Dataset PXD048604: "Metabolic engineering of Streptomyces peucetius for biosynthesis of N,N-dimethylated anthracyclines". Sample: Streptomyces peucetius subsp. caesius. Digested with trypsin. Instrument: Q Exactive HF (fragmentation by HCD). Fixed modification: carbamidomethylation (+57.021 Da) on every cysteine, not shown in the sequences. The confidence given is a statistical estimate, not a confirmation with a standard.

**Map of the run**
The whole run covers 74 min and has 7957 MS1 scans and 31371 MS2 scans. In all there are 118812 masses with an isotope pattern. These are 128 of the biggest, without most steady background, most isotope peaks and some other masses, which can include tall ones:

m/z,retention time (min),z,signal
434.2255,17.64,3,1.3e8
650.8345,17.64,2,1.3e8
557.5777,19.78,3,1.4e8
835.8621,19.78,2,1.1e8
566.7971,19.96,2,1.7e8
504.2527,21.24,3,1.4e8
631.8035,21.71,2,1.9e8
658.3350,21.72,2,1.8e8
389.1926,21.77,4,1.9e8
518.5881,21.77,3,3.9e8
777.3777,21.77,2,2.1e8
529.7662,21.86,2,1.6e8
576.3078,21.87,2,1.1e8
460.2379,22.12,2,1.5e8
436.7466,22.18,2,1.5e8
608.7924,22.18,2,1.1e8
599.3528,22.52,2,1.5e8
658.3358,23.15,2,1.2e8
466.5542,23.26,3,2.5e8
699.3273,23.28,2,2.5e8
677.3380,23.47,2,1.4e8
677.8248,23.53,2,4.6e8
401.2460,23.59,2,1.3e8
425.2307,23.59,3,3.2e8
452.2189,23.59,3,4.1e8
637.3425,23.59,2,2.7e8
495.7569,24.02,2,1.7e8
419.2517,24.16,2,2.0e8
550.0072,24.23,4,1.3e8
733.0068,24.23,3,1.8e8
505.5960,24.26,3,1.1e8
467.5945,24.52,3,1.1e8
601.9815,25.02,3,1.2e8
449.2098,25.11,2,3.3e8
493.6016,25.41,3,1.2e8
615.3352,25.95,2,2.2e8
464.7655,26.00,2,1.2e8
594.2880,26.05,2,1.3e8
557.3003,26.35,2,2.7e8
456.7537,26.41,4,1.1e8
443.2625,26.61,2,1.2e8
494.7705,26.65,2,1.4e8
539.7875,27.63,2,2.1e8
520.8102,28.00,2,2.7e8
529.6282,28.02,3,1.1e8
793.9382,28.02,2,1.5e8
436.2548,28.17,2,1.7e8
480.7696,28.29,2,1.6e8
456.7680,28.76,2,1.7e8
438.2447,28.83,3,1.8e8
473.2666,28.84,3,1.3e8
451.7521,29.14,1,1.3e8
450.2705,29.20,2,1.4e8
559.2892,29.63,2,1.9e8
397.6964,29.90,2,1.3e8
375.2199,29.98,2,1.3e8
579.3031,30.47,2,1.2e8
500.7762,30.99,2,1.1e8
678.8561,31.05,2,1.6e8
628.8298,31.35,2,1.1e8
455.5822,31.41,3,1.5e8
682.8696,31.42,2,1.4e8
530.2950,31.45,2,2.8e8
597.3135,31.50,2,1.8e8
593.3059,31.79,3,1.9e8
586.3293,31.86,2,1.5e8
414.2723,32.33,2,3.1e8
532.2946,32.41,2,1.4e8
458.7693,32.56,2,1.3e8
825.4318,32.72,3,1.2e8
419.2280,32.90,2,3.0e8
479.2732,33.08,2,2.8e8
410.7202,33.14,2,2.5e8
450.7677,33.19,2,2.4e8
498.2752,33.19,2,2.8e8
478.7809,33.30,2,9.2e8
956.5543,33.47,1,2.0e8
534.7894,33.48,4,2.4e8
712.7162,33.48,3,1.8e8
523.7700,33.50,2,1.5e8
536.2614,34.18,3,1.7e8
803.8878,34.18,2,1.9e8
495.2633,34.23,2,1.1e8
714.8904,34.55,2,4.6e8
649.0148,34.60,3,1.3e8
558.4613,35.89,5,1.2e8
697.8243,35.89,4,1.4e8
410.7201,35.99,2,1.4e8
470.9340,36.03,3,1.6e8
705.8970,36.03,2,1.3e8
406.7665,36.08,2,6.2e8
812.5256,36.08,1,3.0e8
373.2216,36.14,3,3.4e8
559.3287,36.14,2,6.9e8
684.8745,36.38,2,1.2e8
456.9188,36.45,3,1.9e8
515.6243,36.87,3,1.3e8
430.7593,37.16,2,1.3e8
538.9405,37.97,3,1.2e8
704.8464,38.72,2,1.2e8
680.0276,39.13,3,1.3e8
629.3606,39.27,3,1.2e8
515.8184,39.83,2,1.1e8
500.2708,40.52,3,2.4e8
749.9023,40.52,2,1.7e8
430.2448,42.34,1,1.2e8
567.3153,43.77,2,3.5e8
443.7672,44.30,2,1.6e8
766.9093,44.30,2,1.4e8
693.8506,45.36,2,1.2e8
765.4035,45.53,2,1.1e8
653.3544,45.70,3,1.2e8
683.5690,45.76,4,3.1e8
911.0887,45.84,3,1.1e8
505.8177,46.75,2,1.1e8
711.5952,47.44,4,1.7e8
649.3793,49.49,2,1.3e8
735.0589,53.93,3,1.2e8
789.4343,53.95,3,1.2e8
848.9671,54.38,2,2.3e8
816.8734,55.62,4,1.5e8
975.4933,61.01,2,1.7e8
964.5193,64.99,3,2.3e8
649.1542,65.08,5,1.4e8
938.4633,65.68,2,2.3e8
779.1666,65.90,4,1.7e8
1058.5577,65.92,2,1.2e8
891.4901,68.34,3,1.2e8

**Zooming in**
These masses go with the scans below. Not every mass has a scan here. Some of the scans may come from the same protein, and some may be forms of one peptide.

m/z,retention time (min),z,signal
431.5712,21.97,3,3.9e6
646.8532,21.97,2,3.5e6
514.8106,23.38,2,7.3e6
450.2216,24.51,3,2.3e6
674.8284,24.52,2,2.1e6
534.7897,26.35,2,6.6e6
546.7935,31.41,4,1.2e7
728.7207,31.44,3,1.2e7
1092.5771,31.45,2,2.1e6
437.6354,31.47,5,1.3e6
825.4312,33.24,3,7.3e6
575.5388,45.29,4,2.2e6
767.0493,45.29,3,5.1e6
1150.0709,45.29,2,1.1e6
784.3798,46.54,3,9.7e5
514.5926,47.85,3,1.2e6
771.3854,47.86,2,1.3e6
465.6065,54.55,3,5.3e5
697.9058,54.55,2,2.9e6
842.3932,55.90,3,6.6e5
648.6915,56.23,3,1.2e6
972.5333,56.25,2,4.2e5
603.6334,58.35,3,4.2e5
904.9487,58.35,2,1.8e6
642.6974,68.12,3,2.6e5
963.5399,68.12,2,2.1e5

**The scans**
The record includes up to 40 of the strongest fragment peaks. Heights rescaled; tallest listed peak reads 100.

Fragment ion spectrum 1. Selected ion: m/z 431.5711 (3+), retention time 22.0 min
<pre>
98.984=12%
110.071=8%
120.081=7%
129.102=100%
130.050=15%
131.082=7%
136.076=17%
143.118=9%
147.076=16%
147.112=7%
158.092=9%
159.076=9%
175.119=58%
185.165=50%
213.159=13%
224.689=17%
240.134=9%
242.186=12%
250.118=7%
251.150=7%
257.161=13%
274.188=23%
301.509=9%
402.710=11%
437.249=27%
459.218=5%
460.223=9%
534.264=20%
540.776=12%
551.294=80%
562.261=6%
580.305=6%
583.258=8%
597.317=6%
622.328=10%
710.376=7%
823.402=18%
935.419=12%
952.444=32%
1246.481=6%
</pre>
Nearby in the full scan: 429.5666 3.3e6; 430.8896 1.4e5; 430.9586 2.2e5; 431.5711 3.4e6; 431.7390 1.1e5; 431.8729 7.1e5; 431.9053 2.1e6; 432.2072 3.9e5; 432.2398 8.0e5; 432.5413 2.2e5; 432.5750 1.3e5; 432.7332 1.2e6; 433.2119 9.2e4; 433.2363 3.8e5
Identified fragments: y1 +R (175.119), y2 +V (274.188), y3 +Y (437.249), y4 +N (551.294), y5 +A (622.328), y7 +NS (823.402), y8 +E (952.444), y9^2 +K (540.776), y10^2 +L (597.317), b2 +VL (213.159), y1-NH3 (158.092), y2-NH3 (257.161), y4-NH3 (534.264), y8-NH3 (935.419), a2 (185.165), internal-SA-CO (131.082), internal-SA (159.076), internal-LK (242.186), internal-KENS (459.218), imm Y (136.076)
What it could be:
1. VLKENSANYVR: secure

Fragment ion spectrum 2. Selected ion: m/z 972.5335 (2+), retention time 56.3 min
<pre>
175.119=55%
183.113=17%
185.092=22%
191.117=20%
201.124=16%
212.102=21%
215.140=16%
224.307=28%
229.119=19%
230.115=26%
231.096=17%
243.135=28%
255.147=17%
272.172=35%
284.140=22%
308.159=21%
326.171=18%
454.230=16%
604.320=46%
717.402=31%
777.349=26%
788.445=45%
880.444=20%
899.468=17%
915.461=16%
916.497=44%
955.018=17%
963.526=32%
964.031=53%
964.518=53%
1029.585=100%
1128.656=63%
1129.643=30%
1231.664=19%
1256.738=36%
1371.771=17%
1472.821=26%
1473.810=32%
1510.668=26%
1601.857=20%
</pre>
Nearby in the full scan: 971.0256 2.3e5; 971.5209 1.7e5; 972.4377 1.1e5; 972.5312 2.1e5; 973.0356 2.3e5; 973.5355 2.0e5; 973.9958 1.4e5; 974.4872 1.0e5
Identified fragments: y1 +R (175.119), y2 +P (272.172), y5 +GFQ (604.320), y6 +I (717.402), y7 +A (788.445), y8 +Q (916.497), y9 +L (1029.585), y10 +V (1128.656), y11 +K (1256.738), y12 +D (1371.771), y13 +T (1472.821), y14 +E (1601.857), b2 +QT (230.115), y2-NH3 (255.147), y8-NH3 (899.468), b2-H2O (212.102), b3-NH3 (326.171), b4-H2O (454.230), precursor-H2O^2 (963.526), precursor-NH3^2 (964.031), internal-TL (215.140), internal-ET (231.096), internal-LE (243.135)
What it could be:
1. QTLETDKVLQAIGFQPR: secure

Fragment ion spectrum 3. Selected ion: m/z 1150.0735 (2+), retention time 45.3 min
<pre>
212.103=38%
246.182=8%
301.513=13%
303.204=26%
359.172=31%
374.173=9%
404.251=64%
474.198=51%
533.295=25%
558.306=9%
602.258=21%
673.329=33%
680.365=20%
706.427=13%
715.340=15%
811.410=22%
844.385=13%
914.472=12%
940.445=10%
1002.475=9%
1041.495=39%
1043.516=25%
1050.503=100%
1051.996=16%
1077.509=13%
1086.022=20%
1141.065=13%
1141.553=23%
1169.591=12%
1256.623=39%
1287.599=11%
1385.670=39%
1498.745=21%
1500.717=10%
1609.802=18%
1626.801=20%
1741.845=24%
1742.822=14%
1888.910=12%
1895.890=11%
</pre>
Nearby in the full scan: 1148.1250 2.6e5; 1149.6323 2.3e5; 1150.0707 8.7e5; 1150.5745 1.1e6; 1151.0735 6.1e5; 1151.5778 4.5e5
Identified fragments: y2 +VK (246.182), y3 +G (303.204), y4 +T (404.251), y5 +E (533.295), y6 +F (680.365), y7 +M (811.410), y8 +E (940.445), y9 +T (1041.495), y10 +K (1169.591), y11 +S (1256.623), y12 +E (1385.670), y13 +L (1498.745), y14 +Q (1626.801), y15 +D (1741.845), y16 +F (1888.910), y18^2 +PN (1050.503), y19^2 +A (1086.022), b5 (558.306), b6 +D (673.329), b8 +QL (914.472), b9 +E (1043.516), b16 (1895.890), y14-NH3 (1609.802), y19-NH3^2 (1077.509), precursor-H2O^2 (1141.065), precursor-NH3^2 (1141.553), internal-PN (212.103), internal-PNF (359.172), internal-PNFD (474.198), internal-PNFDQ (602.258), internal-PNFDQL (715.340)
What it could be:
1. KAPNFDQLESKTEMFETGVK: secure

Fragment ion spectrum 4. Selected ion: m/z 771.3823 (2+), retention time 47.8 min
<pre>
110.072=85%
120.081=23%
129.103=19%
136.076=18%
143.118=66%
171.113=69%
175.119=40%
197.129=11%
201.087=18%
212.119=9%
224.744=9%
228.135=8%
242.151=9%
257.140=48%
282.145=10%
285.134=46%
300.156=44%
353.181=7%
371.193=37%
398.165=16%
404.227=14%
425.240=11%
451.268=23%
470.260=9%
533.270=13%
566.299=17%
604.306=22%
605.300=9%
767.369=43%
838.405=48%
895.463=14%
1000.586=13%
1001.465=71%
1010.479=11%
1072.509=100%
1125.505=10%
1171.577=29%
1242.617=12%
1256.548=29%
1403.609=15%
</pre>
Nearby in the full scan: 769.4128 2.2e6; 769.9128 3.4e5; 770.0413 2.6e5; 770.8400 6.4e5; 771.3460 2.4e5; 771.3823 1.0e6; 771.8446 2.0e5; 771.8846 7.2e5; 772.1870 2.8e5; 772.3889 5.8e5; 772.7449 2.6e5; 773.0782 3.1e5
Identified fragments: y1 +R (175.119), y3 +QT (404.227), y4 +E (533.270), y5 +A (604.306), y6 +Y (767.369), y7 +A (838.405), y8 +Y (1001.465), y9 +A (1072.509), y10 +V (1171.577), y11 +A (1242.617), b2 +GL (171.113), b3 +E (300.156), b4 +A (371.193), b5 +V (470.260), b3-H2O (282.145), b4-H2O (353.181), a2 (143.118), internal-EA (201.087), internal-AVA (242.151), imm Y (136.076)
What it could be:
1. GLEAVAYAYAEQTR: secure
Another precursor seems to contribute: HFMDDTIDDYIR/2 at m/z 770.84, with b2 (285.134), y3 (451.268), y8 (1010.479), y9 (1125.505), y10 (1256.548), y11 (1403.609)

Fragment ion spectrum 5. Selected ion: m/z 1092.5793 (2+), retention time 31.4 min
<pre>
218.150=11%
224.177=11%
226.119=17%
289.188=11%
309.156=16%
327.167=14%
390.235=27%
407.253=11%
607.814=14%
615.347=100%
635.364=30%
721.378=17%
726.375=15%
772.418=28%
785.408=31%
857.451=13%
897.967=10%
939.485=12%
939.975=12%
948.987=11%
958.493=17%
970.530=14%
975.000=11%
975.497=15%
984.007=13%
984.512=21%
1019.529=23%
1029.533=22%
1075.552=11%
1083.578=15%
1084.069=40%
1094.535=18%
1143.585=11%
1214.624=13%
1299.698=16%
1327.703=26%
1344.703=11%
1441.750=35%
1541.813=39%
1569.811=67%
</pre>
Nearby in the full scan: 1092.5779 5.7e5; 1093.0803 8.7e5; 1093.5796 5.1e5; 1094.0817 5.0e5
Identified fragments: y2 +AK (218.150), y3 +A (289.188), y4 +T (390.235), y6 +PQ (615.347), y8 +NQ (857.451), y9 +L (970.530), b3 +HIR (407.253), b5 +VE (635.364), b6 +H (772.418), b8 +WA (1029.533), b9 +N (1143.585), b10 +A (1214.624), b10^2 (607.814), b11 +L (1327.703), b12 +N (1441.750), b12^2 (721.378), b13 +Q (1569.811), b13^2 (785.408), b15^2 +PQ (897.967), b17^2 +TA (984.007), b18^2 +A (1019.529), y7-NH3 (726.375), b16-H2O^2 (939.485), b16-NH3^2 (939.975), b17-H2O^2 (975.000), b17-NH3^2 (975.497), a13 (1541.813), precursor-H2O^2 (1083.578), precursor-NH3^2 (1084.069), internal-QP (226.119), internal-PQT-H2O (309.156), internal-PQT (327.167), b17^2 iso1 (984.512)
What it could be:
1. HIRVEHWANALNQPQTAAK: secure

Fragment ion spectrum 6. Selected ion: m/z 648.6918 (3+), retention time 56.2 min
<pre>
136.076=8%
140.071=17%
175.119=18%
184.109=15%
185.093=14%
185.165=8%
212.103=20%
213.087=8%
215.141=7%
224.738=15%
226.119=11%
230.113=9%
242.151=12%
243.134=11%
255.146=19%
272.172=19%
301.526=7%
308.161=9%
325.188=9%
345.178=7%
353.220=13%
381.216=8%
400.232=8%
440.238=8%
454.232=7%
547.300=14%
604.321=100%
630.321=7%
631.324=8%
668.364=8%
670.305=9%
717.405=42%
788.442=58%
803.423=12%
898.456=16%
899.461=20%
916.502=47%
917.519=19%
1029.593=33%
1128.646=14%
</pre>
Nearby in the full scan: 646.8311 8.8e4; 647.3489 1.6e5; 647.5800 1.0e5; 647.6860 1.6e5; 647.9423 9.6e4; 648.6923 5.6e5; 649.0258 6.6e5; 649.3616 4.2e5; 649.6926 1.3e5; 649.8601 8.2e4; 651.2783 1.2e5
Same neutral mass as scan 2, at another charge and at about the same time. The peaks in common include that scan's y1, y2, y5, y6, y7, y8, y9 and y10.
Identified fragments: y1 +R (175.119), y2 +P (272.172), y3 +Q (400.232), y4 +F (547.300), y5 +G (604.321), y6 +I (717.405), y7 +A (788.442), y8 +Q (916.502), y9 +L (1029.593), y10 +V (1128.646), b2 +QT (230.113), y2-NH3 (255.146), b2-H2O (212.103), b2-NH3 (213.087), b3-H2O (325.188), b4-H2O (454.232), b6-H2O (670.305), b8-NH3 (898.456), internal-TL (215.141), internal-QP (226.119), internal-LQ (242.151), internal-LE (243.134), internal-TDK (345.178)
What it could be:
1. QTLETDKVLQAIGFQPR: secure

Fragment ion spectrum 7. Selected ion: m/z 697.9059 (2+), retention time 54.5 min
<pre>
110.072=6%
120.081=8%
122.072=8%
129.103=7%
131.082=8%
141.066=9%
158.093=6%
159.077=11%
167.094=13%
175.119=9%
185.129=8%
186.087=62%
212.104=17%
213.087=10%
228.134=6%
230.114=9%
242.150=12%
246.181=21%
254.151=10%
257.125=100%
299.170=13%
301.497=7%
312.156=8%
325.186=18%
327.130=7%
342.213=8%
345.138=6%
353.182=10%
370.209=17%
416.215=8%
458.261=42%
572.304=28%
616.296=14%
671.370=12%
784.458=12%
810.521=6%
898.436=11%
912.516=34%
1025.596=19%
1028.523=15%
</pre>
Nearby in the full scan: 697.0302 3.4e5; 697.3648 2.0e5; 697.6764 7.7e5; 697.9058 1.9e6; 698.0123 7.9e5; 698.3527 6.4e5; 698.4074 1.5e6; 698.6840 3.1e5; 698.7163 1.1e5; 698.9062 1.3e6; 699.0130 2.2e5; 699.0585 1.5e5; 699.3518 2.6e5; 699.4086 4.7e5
Identified fragments: y2 +VK (246.181), y4 +PD (458.261), y5 +N (572.304), y6 +V (671.370), y7 +L (784.458), y9 +GA (912.516), y10 +L (1025.596), b2 +AN (186.087), b3 +A (257.125), b4 +L (370.209), y1-H2O (129.103), b4-NH3 (353.182), a2 (158.093), a4 (342.213), internal-AL (185.129), internal-NP (212.104), internal-PD (213.087), internal-LGA (242.150), internal-NAL (299.170), internal-PDV (312.156), internal-NPD (327.130)
What it could be:
1. ANALLGALVNPDVK: secure

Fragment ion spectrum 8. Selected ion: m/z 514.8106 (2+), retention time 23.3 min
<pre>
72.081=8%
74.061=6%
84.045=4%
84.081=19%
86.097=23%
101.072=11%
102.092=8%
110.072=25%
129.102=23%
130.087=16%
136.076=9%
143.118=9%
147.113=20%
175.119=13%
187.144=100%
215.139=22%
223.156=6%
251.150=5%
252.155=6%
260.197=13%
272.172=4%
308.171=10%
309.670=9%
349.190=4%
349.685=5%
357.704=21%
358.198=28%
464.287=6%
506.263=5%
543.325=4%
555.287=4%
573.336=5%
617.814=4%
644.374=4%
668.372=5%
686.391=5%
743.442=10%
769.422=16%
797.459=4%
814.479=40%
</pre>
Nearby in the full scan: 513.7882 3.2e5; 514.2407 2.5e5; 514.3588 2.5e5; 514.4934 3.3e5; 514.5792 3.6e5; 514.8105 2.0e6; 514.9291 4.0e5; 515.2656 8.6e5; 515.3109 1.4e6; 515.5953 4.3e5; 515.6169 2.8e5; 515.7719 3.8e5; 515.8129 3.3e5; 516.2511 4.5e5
Identified fragments: y1 +K (147.113), y2 +I (260.197), y6 (743.442), y7 +A (814.479), y8^2 +L (464.287), b2 +TL (215.139), b5 +ATR (543.325), b7 +PE (769.422), y1-H2O (129.102), y1-NH3 (130.087), y7-NH3 (797.459), a1 (74.061), a2 (187.144), imm E-H2O (84.045), imm K-NH3 (84.081), imm L/I (86.097)
What it could be:
1. TLATRPEIK: secure

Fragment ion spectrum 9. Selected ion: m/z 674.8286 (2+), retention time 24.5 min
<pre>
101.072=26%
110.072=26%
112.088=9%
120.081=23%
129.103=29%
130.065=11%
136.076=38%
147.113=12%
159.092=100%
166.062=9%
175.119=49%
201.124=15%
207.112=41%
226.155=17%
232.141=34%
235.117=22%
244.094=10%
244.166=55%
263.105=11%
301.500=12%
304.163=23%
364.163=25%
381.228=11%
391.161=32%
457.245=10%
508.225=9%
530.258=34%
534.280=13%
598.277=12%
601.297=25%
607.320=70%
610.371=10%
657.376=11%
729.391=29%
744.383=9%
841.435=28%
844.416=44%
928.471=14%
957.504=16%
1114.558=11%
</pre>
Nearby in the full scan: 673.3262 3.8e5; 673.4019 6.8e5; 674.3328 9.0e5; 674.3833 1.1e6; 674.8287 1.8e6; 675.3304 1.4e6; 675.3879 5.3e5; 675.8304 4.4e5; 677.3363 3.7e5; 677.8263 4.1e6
Identified fragments: y1 +K (147.113), y2 +P (244.166), y3 +H (381.228), y5 +PE (607.320), y5^2 (304.163), y6 +H (744.383), y7 +P (841.435), y8 +S (928.471), y9 +W (1114.558), b4 (508.225), y1-H2O (129.103), y2-H2O (226.155), a2 (207.112), internal-HPE (364.163), internal-PHPEH (598.277), imm H (110.072), imm Y (136.076), imm W (159.092)
What it could be:
1. AYWSPHPEHPK: secure

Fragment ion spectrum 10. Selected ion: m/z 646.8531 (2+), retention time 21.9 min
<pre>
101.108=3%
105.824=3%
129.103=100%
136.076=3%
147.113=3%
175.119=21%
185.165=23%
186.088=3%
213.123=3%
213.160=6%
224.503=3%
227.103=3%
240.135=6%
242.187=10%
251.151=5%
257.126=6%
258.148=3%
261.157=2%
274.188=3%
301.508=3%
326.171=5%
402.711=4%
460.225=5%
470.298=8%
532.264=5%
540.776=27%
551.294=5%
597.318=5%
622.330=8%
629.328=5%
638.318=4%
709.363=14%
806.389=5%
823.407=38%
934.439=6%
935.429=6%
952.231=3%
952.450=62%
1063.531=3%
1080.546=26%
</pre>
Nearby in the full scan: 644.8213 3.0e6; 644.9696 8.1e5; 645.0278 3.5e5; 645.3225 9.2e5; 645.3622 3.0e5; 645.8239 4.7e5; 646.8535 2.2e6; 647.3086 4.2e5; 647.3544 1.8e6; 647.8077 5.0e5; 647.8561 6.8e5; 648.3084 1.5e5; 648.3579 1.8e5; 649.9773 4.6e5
The same neutral mass as scan 1, in a different charge state and at about the same time. The peaks in common include that scan's y1, y2, y4, y5, y7, y8, y9^2 and y10^2.
Identified fragments: y1 +R (175.119), y2 +V (274.188), y4 +NY (551.294), y5 +A (622.330), y6 +S (709.363), y7 +N (823.407), y8 +E (952.450), y9 +K (1080.546), y9^2 (540.776), y10^2 +L (597.318), b2 +VL (213.160), b4 +KE (470.298), y8-H2O (934.439), y8-NH3 (935.429), y9-NH3^2 (532.264), a2 (185.165), internal-AN (186.088), internal-LK (242.187), imm K (101.108), imm Y (136.076)
What it could be:
1. VLKENSANYVR: secure

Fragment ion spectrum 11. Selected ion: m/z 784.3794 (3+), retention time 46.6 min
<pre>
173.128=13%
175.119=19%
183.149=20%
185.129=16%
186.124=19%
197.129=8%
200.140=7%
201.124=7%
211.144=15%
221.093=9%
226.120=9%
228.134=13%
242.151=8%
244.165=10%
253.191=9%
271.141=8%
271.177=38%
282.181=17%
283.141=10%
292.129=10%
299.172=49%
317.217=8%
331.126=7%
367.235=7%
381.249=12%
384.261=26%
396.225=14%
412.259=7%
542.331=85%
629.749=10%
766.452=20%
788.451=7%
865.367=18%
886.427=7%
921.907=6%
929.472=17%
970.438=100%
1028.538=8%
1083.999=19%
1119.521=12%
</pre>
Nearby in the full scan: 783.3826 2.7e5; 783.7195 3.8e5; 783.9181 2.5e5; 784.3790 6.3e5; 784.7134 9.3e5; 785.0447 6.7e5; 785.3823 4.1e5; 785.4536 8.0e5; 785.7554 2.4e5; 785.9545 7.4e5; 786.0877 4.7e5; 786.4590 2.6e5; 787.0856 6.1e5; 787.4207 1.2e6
Identified fragments: y1 +R (175.119), y9^2 (629.749), y14^2 (865.367), y15^2 +I (921.907), y16^2 +P (970.438), y19^2 +GGI (1083.999), y20^2 +A (1119.521), b2 +IA (185.129), b3 +G (242.151), b4 +G (299.172), b5 +I (412.259), a4 (271.177), a5 (384.261), internal-GGI (228.134), internal-PIA (282.181), internal-GIPI (381.249)
What it could be:
1. IAGGIPIAVVSDEDRAEYCCR: probable

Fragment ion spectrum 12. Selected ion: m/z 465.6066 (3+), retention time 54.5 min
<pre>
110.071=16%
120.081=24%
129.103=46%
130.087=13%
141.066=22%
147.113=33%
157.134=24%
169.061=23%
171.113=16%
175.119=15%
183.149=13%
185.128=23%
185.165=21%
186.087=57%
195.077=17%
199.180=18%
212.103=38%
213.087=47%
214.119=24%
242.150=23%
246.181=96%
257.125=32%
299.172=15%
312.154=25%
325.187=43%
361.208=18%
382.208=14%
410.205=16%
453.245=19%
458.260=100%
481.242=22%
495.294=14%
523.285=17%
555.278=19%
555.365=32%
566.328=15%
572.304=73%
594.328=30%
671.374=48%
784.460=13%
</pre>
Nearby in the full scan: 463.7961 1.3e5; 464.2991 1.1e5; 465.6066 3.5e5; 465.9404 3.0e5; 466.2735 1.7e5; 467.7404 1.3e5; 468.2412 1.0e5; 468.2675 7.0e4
The same neutral mass as scan 7, at another charge and at about the same time. Shared peaks include that scan's b2, b3, y2, y4, y5, y6 and y7.
Identified fragments: y1 +K (147.113), y2 +V (246.181), y3 +D (361.208), y4 +P (458.260), y5 +N (572.304), y6 +V (671.374), y7 +L (784.460), b2 +AN (186.087), b3 +A (257.125), y1-H2O (129.103), y1-NH3 (130.087), y5-NH3 (555.278), b2-NH3 (169.061), b6-NH3 (523.285), b7-NH3 (594.328), internal-AL-CO (157.134), internal-LG (171.113), internal-AL (185.128), internal-NP (212.103), internal-PD (213.087), internal-VN (214.119), internal-LGA (242.150), internal-NAL (299.172), internal-PDV (312.154)
What it could be:
1. ANALLGALVNPDVK: secure

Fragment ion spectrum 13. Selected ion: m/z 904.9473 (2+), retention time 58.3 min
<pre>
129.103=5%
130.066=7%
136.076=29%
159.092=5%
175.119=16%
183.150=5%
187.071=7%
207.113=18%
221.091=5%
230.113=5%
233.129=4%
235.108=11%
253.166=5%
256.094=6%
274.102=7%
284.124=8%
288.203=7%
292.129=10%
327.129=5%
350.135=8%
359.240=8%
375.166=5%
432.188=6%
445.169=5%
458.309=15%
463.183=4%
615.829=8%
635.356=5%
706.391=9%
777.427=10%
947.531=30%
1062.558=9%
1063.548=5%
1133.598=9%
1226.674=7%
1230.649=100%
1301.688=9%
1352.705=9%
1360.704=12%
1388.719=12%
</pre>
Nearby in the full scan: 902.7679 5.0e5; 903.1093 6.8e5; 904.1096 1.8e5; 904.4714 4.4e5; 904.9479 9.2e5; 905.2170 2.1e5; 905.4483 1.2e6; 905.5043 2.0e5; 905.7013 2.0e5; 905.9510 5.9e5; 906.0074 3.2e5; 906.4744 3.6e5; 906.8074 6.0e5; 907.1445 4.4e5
Identified fragments: y1 +R (175.119), y2 +L (288.203), y3 +A (359.240), y5 +FE (635.356), y6 +A (706.391), y7 +A (777.427), y9 +GL (947.531), y10 +D (1062.558), y11 +A (1133.598), y12 +P (1230.649), y12^2 (615.829), y13 +A (1301.688), y14 +S (1388.719), b2 +AY (235.108), b3 +G (292.129), a2 (207.113), internal-GE (187.071), internal-YG (221.091), internal-GES-H2O (256.094), internal-GES (274.102), internal-PAD (284.124), internal-YGE (350.135), imm Y (136.076)
What it could be:
1. AYGESAPADGLAAFEALR: secure

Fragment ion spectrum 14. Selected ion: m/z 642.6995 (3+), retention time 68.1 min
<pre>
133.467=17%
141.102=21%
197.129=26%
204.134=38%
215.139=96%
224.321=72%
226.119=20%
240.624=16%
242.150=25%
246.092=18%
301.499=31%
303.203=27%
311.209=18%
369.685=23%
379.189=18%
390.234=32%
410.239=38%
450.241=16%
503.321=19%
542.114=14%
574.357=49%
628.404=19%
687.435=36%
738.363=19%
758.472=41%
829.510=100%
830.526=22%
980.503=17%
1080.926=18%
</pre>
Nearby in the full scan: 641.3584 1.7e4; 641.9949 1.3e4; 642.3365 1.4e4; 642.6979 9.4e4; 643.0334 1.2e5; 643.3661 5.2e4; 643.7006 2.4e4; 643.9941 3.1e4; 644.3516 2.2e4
Identified fragments: y2 +GK (204.134), y3 +V (303.203), y4 +S (390.234), y5 +L (503.321), y6 +A (574.357), y7 +L (687.435), y8 +A (758.472), y9 +A (829.510), b5-H2O (450.241), b10-H2O (980.503), a2 (215.139), internal-PAG (226.119), internal-AGL (242.150), internal-MN (246.092), internal-PAGLA (410.239)
What it could be:
1. ELPAGLAMNTVAALALSVGK: probable

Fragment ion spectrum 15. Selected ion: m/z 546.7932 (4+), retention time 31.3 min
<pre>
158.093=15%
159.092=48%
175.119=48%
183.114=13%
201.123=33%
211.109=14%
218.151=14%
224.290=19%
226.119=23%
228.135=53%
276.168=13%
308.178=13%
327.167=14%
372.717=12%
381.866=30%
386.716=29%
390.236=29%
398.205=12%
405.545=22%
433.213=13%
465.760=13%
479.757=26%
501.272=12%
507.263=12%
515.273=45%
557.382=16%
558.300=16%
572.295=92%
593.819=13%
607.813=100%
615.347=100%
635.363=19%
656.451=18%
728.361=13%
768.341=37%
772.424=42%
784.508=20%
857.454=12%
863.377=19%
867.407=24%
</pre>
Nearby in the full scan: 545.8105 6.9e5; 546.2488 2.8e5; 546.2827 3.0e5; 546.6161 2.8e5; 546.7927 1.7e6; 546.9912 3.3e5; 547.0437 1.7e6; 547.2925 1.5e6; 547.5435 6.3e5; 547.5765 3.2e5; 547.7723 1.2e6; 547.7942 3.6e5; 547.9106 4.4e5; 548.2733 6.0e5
The same neutral mass as scan 5, in a different charge state and at about the same time. Recurring here: that scan's b5, b6, b10^2, y2, y4, y6 and y8.
Identified fragments: y2 +AK (218.151), y4 +TA (390.236), y6 +PQ (615.347), y6^2 (308.178), y8 +NQ (857.454), b5 (635.363), b6 +H (772.424), b6^2 (386.716), b7^2 +W (479.757), b8^2 +A (515.273), b9^2 +N (572.295), b9^3 (381.866), b10^2 +A (607.813), b10^3 (405.545), y2-NH3 (201.123), y5-NH3 (501.272), internal-QP (226.119), internal-LN (228.135), internal-PQT (327.167), internal-PQTA (398.205), imm W (159.092)
What it could be:
1. HIRVEHWANALNQPQTAAK: secure

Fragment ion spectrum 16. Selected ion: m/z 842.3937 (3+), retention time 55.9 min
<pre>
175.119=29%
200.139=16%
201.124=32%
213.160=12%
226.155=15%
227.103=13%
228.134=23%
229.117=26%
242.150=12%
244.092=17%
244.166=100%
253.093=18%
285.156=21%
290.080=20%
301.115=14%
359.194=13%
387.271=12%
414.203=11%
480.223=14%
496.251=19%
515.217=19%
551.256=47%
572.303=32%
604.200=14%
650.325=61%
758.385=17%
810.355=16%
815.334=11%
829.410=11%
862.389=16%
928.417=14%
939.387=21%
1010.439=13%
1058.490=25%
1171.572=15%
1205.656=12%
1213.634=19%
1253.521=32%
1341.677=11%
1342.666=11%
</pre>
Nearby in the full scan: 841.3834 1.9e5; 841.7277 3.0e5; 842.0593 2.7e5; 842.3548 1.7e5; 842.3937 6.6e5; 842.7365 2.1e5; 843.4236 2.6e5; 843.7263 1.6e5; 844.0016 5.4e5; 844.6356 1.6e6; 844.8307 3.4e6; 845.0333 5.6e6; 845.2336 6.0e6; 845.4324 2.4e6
Identified fragments: y2 +PK (244.166), y3 +D (359.194), y6 +GGV (572.303), y7 +W (758.385), y8 +A (829.410), y10 +ND (1058.490), y11 +L (1171.572), b2 +HD (253.093), b5 +VGA (480.223), b6 +A (551.256), b7 +V (650.325), b8 +C (810.355), b9 +E (939.387), b10 +A (1010.439), b13 +GAD (1253.521), y2-H2O (226.155), y18-H2O^2 (928.417), internal-LN-CO (200.139), internal-VL (213.160), internal-LN (228.134), internal-AAV (242.150), internal-GAD (244.092), internal-CE (290.080), internal-NDA (301.115)
What it could be:
1. HDVGAAVCEAGADVLNDAWGGVDPK at M+2: secure

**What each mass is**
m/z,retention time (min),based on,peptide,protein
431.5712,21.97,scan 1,VLKENSANYVR,-
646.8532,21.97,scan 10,VLKENSANYVR,-
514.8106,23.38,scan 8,TLATRPEIK,paaN
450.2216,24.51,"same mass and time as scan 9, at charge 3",AYWSPHPEHPK,paaN
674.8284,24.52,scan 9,AYWSPHPEHPK,paaN
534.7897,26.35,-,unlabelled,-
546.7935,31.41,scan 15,HIRVEHWANALNQPQTAAK,-
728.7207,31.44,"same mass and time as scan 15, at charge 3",HIRVEHWANALNQPQTAAK,-
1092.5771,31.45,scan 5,HIRVEHWANALNQPQTAAK,-
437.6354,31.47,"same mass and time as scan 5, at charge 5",HIRVEHWANALNQPQTAAK,-
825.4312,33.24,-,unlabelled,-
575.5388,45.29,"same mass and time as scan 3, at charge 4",KAPNFDQLESKTEMFETGVK,-
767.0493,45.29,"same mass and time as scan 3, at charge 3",KAPNFDQLESKTEMFETGVK,-
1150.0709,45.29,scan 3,KAPNFDQLESKTEMFETGVK,-
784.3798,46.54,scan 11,IAGGIPIAVVSDEDRAEYCCR,-
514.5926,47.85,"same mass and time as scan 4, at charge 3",GLEAVAYAYAEQTR,paaN
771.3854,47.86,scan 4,GLEAVAYAYAEQTR,paaN
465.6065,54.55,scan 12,ANALLGALVNPDVK,paaN
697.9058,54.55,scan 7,ANALLGALVNPDVK,paaN
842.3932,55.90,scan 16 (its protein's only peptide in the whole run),HDVGAAVCEAGADVLNDAWGGVDPK at M+2,folP (rests on one peptide)
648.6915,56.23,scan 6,QTLETDKVLQAIGFQPR,-
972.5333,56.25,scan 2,QTLETDKVLQAIGFQPR,-
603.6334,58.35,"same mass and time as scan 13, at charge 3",AYGESAPADGLAAFEALR,paaN
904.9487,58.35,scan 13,AYGESAPADGLAAFEALR,paaN
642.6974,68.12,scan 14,ELPAGLAMNTVAALALSVGK,-
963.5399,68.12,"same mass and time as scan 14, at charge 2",ELPAGLAMNTVAALALSVGK,-

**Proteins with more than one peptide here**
- Scans 4, 7, 8, 9, 12 and 13: 5 peptides of Phenylacetic acid degradation protein PaaN (paaN, A0ABY6I8R2). These scans cover residues 22-50, 152-165, 271-279 and 382-395 of its 559 residues.